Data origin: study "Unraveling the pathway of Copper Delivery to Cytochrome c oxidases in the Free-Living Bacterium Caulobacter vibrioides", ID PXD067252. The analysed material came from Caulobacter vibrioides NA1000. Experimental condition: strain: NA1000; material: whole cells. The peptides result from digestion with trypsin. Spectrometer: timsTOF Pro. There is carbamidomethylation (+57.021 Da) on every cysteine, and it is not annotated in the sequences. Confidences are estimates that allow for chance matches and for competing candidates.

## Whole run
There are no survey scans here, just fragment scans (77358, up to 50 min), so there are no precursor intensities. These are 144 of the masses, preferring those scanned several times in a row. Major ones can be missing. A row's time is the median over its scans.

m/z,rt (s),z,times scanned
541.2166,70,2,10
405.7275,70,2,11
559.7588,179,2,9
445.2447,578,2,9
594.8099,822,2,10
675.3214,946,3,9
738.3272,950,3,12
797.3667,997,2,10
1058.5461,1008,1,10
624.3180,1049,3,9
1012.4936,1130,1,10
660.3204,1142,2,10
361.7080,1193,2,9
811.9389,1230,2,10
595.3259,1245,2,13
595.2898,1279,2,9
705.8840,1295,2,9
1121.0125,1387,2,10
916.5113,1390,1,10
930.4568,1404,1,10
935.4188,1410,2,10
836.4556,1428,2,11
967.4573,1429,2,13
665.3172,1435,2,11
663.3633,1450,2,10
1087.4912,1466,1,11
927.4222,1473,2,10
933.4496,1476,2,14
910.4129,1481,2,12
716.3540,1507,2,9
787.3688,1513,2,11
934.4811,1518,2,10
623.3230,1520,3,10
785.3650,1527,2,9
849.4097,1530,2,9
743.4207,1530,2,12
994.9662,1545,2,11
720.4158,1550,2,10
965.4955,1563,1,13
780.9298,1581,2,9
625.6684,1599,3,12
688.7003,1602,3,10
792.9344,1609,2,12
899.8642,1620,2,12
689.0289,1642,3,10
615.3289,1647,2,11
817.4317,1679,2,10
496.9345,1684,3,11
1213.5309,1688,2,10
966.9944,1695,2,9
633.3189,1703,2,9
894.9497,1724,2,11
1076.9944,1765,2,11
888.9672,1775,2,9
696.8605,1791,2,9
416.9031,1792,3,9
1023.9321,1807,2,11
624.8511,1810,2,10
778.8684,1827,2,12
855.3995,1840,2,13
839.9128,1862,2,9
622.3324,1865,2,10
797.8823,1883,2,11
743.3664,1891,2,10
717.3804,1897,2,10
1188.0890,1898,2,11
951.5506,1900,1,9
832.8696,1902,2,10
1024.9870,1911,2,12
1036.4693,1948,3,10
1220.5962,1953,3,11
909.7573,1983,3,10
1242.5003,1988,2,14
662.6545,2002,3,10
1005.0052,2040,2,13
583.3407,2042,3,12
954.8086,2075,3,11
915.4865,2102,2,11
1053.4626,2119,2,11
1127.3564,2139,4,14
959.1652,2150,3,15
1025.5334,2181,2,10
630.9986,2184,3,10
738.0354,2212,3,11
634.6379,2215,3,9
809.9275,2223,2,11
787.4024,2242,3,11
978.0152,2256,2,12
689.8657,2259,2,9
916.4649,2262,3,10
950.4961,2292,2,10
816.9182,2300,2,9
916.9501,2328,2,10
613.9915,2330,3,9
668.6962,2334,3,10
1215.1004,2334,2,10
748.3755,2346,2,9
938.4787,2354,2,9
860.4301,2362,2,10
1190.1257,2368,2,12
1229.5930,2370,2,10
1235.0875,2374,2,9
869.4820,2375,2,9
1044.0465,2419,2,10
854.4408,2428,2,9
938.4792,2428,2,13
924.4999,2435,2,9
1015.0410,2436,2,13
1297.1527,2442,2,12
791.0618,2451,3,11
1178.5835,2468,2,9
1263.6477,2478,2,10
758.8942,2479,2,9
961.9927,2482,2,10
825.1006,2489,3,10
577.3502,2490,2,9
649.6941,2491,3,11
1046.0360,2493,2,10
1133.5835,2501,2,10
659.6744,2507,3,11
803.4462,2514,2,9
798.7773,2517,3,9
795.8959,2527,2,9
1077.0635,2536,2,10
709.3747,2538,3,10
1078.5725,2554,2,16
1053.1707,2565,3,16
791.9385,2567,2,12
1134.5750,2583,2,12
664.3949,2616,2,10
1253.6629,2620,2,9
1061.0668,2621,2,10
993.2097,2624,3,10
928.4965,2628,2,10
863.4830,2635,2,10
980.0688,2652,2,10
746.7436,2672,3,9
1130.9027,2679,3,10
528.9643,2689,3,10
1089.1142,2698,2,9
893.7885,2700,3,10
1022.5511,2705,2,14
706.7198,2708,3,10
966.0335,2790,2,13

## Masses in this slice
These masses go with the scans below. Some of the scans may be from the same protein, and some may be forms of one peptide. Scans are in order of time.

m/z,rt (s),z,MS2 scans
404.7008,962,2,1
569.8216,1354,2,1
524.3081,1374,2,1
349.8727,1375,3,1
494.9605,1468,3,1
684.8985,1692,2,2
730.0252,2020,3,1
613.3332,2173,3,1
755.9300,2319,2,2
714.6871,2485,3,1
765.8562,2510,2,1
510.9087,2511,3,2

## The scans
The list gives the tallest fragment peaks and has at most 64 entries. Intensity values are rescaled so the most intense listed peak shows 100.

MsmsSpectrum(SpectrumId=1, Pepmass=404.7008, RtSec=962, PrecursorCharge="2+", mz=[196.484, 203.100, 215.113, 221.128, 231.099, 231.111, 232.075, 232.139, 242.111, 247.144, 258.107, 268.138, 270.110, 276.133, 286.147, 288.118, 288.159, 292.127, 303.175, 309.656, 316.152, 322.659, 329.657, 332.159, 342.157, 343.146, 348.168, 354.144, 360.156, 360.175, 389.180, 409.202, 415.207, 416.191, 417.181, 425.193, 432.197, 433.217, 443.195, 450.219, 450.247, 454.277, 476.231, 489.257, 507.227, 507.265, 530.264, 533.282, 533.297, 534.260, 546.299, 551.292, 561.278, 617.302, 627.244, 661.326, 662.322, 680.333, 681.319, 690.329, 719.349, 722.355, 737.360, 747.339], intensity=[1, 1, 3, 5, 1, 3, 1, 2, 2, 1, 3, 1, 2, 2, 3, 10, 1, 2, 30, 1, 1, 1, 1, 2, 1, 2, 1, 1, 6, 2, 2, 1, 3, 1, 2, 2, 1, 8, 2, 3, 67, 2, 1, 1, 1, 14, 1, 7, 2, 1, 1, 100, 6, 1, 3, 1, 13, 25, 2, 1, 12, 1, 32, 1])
Ion assignments:
215.113	y2-NH3
232.139	y2
258.107	b3
270.110	internal-GET-H2O
276.133	internal-FAG
286.147	y3-NH3
288.118	internal-GET
303.175	y3
332.159	y6-NH3++
360.175	y7-H2O++
433.217	y4-NH3
450.247	y4
533.282	y5-H2O
534.260	y5-NH3
551.292	y5
662.322	y6-H2O
680.333	y6
719.349	y7-H2O
737.360	y7
Rank 1: AGETFAGR, 0.99
Protein: TonB-dependent outer membrane channel HutA (hutA, A0A0H3CA06)

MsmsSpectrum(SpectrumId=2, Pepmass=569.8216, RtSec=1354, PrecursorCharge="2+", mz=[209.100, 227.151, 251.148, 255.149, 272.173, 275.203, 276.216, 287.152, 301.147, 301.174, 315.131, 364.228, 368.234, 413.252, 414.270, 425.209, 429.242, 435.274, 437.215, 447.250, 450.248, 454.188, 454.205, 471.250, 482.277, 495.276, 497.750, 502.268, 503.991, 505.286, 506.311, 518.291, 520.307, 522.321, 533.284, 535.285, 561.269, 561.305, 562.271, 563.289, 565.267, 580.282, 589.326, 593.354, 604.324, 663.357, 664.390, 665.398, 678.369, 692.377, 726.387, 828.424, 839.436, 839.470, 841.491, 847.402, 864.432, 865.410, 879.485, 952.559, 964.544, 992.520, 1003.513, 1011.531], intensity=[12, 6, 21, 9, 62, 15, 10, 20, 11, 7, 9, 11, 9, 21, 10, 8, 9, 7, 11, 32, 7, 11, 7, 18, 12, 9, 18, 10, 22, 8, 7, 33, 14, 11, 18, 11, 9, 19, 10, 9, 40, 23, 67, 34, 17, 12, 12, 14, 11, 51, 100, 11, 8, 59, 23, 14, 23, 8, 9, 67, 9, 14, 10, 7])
Ion assignments:
251.148	internal-LH
272.173	a2
275.203	y2
301.147	internal-GDK
315.131	internal-AAGD
413.252	b3
429.242	y4-H2O
447.250	y4
518.291	y5
561.305	precursor-NH3++
589.326	y6
664.390	a6
692.377	b6
726.387	y7
839.470	y8
864.432	b8
952.559	y9
992.520	b9
Rank 1: WLLHAAGDKK, 0.99
Protein: ADP/GDP-polyphosphate phosphotransferase (ppk2, A0A0H3CBT8)

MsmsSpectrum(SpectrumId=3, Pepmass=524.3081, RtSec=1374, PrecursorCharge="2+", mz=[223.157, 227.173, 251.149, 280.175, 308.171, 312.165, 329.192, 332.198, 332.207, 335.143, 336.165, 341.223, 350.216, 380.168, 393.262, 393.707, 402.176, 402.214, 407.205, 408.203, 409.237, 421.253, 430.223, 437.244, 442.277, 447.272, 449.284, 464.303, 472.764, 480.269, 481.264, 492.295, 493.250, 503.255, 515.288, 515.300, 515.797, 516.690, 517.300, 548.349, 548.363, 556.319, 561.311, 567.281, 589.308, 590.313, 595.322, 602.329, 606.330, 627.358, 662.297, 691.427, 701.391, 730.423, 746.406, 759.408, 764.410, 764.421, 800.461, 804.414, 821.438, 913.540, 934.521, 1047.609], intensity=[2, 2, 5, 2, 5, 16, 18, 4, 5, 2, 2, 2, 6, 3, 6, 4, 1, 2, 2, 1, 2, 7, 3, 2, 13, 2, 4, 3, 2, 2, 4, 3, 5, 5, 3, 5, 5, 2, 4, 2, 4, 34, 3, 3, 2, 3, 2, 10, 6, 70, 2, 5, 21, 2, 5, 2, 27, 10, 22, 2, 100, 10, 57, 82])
Ion assignments:
227.173	b2
308.171	internal-LGH
312.165	y3-NH3
329.192	y3
380.168	internal-GHAN
393.262	a4
421.253	b4
437.244	b9++
442.277	y4
492.295	b5
515.300	precursor-H2O++
515.797	precursor-NH3++
556.319	y5
589.308	b6-NH3
606.330	b6
627.358	y6
764.421	y7
804.414	y8-NH3
821.438	y8
934.521	y9
1047.609	precursor
Rank 1: ILGHANLPGR, 0.99
Protein: NAD(P) transhydrogenase subunit alpha part 1 (CCNA_03414, A0A0H3CC88)

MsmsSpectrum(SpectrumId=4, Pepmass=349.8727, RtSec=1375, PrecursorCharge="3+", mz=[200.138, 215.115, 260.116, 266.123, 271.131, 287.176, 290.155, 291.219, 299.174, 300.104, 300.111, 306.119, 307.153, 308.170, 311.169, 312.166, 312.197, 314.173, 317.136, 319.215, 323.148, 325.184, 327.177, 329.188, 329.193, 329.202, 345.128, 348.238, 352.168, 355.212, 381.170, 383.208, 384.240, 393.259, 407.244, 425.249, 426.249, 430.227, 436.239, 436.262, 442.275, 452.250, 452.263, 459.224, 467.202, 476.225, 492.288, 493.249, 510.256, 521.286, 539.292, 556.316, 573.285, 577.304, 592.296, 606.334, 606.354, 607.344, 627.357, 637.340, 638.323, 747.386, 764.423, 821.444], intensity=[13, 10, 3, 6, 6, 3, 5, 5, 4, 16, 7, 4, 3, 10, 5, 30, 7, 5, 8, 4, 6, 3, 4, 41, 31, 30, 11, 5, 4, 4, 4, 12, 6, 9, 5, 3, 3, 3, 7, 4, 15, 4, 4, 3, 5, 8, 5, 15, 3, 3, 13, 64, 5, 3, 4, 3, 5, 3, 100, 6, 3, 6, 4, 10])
Same neutral mass as scan 3, at another charge and at about the same time. Recurring here: scan 3's b5, b6, y3, y4, y5, y6, y7 and y8.
Ion assignments:
215.115	y2-NH3
266.123	internal-GHA
308.170	internal-LGH
312.166	y3-NH3
323.148	internal-HAN
325.184	internal-NLP
329.193	y3
425.249	y4-NH3
442.275	y4
492.288	b5
539.292	y5-NH3
556.316	y5
606.334	b6
627.357	y6
747.386	y7-NH3
764.423	y7
821.444	y8
Rank 1: ILGHANLPGR, 0.99
Protein: NAD(P) transhydrogenase subunit alpha part 1 (CCNA_03414, A0A0H3CC88)

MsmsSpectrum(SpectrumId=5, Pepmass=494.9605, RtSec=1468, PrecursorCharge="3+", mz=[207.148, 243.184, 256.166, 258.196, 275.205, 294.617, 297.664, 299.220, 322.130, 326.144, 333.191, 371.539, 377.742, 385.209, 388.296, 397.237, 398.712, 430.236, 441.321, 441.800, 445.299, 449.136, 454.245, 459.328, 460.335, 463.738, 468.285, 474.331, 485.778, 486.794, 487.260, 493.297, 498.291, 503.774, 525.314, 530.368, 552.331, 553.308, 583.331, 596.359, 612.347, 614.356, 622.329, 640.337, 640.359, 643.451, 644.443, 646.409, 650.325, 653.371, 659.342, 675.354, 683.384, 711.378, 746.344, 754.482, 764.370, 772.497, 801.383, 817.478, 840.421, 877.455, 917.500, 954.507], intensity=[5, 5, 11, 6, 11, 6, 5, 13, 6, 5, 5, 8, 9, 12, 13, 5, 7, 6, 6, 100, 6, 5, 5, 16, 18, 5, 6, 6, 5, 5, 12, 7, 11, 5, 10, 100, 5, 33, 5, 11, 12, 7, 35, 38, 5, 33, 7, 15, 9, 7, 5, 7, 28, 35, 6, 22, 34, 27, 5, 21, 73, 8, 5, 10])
Ion assignments:
256.166	internal-IAA
275.205	y2
299.220	a3
377.742	y7-H2O++
385.209	internal-AEIA
388.296	y3
441.321	y4-H2O
459.328	y4
503.774	b10-H2O++
525.314	a5
530.368	y5
553.308	b5
612.347	a6
614.356	y12++
622.329	b6-H2O
640.337	b6
643.451	y6
683.384	y13-H2O++
711.378	b7
754.482	y7-H2O
772.497	y7
840.421	b8
Rank 1: VRAPESAEIAALKK, 0.99
Protein: NAD(P) transhydrogenase subunit alpha part 1 (CCNA_03414, A0A0H3CC88)

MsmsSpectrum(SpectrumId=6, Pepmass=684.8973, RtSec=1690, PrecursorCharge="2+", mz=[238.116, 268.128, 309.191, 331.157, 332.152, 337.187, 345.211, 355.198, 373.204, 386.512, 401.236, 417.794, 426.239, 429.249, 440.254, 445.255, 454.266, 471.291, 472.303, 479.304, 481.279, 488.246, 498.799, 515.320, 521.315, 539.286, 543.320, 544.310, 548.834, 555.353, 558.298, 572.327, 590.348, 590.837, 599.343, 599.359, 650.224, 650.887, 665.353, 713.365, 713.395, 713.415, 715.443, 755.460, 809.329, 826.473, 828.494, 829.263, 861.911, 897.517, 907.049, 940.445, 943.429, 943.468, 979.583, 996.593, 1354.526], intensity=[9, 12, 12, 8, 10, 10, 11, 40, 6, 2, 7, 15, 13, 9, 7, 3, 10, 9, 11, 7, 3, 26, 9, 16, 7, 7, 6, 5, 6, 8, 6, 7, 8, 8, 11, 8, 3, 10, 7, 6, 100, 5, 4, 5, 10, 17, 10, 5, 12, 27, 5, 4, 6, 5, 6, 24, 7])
Ion assignments:
355.198	b4-H2O
373.204	b4
440.254	y8-H2O++
454.266	b5-H2O
488.246	y4
498.799	y9++
515.320	a6
539.286	internal-PKPTD
543.320	b6
590.348	y11-NH3++
713.395	y6
826.473	y7
897.517	y8
996.593	y9
Rank 1: ATTVVALPKPTDR, 0.90
Protein: ADP/GDP-polyphosphate phosphotransferase (ppk2, A0A0H3CBT8)

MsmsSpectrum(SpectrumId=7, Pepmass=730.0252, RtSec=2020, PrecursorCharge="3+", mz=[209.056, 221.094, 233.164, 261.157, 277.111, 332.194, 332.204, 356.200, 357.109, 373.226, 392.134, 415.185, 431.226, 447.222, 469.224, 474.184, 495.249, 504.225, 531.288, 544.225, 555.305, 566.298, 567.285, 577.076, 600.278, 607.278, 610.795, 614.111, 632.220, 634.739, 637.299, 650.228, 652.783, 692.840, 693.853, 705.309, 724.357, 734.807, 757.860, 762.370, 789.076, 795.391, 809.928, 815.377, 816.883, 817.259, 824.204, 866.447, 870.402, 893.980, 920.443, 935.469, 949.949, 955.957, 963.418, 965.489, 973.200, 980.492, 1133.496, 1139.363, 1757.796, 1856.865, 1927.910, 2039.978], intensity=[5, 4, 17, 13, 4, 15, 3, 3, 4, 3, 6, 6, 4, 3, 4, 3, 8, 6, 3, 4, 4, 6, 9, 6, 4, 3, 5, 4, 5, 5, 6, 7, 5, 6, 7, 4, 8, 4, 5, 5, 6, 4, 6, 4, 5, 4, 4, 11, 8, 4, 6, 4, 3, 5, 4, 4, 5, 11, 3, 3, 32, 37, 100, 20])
Ion assignments:
221.094	internal-GY
233.164	a2
261.157	b2
332.194	b3
415.185	internal-AVED
495.249	y5
566.298	y6
692.840	y13++
724.357	precursor-NH3+++
795.391	y8
866.447	y9
870.402	y16-H2O++
955.957	y18-NH3++
980.492	y10
1757.796	y16
1856.865	y17
1927.910	y18
Rank 1: FLAVEDEEFKNAQTAGGYAK, 0.90
Protein: NAD(P) transhydrogenase subunit alpha part 1 (CCNA_03414, A0A0H3CC88)

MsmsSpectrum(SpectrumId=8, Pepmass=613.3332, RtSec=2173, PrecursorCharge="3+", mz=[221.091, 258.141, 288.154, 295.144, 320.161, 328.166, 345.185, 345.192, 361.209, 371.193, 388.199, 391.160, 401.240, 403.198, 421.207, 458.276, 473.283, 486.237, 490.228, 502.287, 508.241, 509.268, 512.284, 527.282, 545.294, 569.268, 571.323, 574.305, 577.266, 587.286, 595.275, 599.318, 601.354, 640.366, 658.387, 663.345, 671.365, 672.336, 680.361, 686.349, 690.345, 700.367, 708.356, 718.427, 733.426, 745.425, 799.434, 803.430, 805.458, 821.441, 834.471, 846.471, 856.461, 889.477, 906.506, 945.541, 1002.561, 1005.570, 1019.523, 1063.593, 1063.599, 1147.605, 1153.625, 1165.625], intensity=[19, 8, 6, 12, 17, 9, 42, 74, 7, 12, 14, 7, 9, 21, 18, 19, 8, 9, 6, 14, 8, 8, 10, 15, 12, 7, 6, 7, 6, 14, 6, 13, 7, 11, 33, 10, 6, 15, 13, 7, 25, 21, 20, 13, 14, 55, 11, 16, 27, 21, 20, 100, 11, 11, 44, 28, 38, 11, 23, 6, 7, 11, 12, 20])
Ion assignments: no ion series assigned
Rank 1: unknown

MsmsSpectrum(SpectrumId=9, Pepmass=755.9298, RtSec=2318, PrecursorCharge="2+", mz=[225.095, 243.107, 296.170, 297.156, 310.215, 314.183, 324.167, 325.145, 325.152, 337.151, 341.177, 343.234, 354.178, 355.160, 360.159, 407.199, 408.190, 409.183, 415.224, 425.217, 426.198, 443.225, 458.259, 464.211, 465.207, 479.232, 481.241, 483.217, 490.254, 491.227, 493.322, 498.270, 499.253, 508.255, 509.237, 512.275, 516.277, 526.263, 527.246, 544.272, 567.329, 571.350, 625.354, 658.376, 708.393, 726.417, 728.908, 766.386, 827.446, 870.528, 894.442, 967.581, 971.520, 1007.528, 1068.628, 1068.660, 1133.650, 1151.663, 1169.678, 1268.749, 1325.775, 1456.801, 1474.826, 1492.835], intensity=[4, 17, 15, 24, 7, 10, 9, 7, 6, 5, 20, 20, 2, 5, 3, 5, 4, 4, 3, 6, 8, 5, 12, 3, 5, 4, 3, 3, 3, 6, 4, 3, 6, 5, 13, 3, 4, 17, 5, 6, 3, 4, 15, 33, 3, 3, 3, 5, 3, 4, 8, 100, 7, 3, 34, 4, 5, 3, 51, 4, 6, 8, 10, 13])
Ion assignments:
225.095	b3-H2O
243.107	b3
324.167	b4-H2O
325.152	b4-NH3
343.234	y3
425.217	b5-H2O
426.198	b5-NH3
443.225	b5
458.259	y4
516.277	a6
526.263	b6-H2O
527.246	b6-NH3
544.272	b6
625.354	internal-PLVSID
658.376	y6
870.528	y8
967.581	y9
1068.628	y10
1151.663	y11-H2O
1169.678	y11
1268.749	y12
1325.775	y13
Rank 1: ANGVTTPLVSIDPVK, 0.98
Protein: TonB-dependent outer membrane channel HutA (hutA, A0A0H3CA06)

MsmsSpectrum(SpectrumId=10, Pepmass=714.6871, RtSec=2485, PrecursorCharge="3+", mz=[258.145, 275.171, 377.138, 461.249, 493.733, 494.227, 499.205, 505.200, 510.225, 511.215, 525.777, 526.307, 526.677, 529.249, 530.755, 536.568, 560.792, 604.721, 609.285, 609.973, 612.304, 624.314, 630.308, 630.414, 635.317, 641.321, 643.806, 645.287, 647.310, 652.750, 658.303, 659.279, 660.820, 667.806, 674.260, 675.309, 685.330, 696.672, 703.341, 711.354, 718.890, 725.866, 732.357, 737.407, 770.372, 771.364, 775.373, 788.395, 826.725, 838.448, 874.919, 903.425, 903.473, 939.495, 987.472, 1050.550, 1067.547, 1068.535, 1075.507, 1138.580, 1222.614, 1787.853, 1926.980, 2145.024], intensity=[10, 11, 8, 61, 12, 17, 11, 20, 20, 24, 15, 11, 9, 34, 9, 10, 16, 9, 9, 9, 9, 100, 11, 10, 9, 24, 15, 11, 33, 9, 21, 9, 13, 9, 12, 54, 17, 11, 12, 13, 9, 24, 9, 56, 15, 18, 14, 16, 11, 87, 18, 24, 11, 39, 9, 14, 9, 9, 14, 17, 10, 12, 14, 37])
Ion assignments:
258.145	y2-NH3
275.171	y2
461.249	y3
505.200	b5
560.792	y9-H2O++
624.314	y4
647.310	a7
675.309	b7
725.866	y12-NH3++
737.407	y5
770.372	b8-H2O
771.364	b8-NH3
788.395	b8
838.448	y6
903.425	b9
903.473	y16-NH3++
939.495	y7
1067.547	y8
1075.507	b11
1138.580	y9
1222.614	y10-NH3
Rank 1: FDGGQGLIDTAQTTLYWQK, 0.99
Protein: TonB-dependent outer membrane channel HutA (hutA, A0A0H3CA06)

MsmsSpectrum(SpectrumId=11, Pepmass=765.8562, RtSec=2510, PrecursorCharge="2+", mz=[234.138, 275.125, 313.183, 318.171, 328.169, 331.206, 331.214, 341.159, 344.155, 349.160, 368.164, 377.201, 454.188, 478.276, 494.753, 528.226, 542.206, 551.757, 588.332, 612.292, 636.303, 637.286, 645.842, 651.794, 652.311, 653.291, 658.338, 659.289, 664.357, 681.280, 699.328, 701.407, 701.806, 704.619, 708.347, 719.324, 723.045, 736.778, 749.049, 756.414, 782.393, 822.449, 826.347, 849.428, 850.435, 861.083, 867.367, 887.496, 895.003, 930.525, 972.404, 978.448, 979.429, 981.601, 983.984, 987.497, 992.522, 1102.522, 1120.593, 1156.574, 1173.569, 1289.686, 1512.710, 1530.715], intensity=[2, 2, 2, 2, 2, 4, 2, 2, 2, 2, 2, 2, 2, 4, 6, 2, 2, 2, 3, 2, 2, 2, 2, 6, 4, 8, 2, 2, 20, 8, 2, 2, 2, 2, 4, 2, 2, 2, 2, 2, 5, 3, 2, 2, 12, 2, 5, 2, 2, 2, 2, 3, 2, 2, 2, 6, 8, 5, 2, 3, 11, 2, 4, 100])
Ion assignments:
331.206	y3
478.276	y4
551.757	y8++
651.794	y10++
653.291	a6
664.357	y5
681.280	b6
699.328	y11-H2O++
708.347	y11++
850.435	y6
867.367	b7
987.497	y7
1102.522	y8
1173.569	y9
1530.715	precursor
Rank 1: DLEADHWWFVGR, 0.99
Protein: Methyltransferase (CCNA_02985, A0A0H3CAG4)

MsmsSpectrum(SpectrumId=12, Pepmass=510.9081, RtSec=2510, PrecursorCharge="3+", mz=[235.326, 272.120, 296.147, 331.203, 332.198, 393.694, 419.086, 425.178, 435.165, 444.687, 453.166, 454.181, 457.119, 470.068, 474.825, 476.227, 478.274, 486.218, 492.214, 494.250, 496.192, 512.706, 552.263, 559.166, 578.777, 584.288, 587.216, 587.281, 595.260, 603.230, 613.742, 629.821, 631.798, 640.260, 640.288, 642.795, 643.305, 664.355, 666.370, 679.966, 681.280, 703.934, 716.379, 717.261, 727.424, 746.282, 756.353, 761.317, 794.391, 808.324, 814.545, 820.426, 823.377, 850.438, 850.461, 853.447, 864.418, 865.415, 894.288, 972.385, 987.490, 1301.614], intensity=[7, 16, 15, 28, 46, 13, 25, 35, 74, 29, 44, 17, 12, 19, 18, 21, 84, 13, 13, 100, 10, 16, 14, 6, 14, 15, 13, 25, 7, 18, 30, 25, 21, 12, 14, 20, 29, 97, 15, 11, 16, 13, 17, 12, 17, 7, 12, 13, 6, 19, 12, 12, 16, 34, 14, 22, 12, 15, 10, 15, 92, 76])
The same neutral mass as scan 11, at another charge and at about the same time. The peaks in common include scan 11's b6, y3, y4, y5, y6 and y7.
Ion assignments:
331.203	y3
425.178	b7-H2O++
478.274	y4
494.250	y7++
587.281	y9++
642.795	y10-H2O++
664.355	y5
681.280	b6
850.438	y6
987.490	y7
Rank 1: DLEADHWWFVGR, 0.99
Protein: Methyltransferase (CCNA_02985, A0A0H3CAG4)

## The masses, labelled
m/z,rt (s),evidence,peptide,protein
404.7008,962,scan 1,AGETFAGR,hutA
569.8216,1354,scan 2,WLLHAAGDKK,ppk2
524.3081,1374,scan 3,ILGHANLPGR,NAD(P) transhydrogenase subunit alpha part 1 (A0A0H3CC88)
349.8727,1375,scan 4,ILGHANLPGR,NAD(P) transhydrogenase subunit alpha part 1 (A0A0H3CC88)
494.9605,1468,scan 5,VRAPESAEIAALKK,NAD(P) transhydrogenase subunit alpha part 1 (A0A0H3CC88)
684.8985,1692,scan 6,ATTVVALPKPTDR,ppk2
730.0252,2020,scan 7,FLAVEDEEFKNAQTAGGYAK,NAD(P) transhydrogenase subunit alpha part 1 (A0A0H3CC88)
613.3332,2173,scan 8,no label,-
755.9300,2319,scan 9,ANGVTTPLVSIDPVK,hutA
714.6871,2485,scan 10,FDGGQGLIDTAQTTLYWQK,hutA
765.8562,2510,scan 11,DLEADHWWFVGR,Methyltransferase (A0A0H3CAG4)
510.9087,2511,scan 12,DLEADHWWFVGR,Methyltransferase (A0A0H3CAG4)

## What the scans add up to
- Scans 1, 9 and 10: 3 peptides of TonB-dependent outer membrane channel HutA (hutA, A0A0H3CA06). These scans cover residues 184-191, 319-337 and 611-625 of its 733 residues.
- Scans 2 and 6: 2 peptides of ADP/GDP-polyphosphate phosphotransferase (ppk2, A0A0H3CBT8). These scans cover residues 59-71 and 216-225 of its 253 residues.
- Scans 3, 4, 5 and 7: 3 peptides of NAD(P) transhydrogenase subunit alpha part 1 (CCNA_03414, A0A0H3CC88). These scans cover residues 77-90, 216-235 and 316-325 of its 380 residues.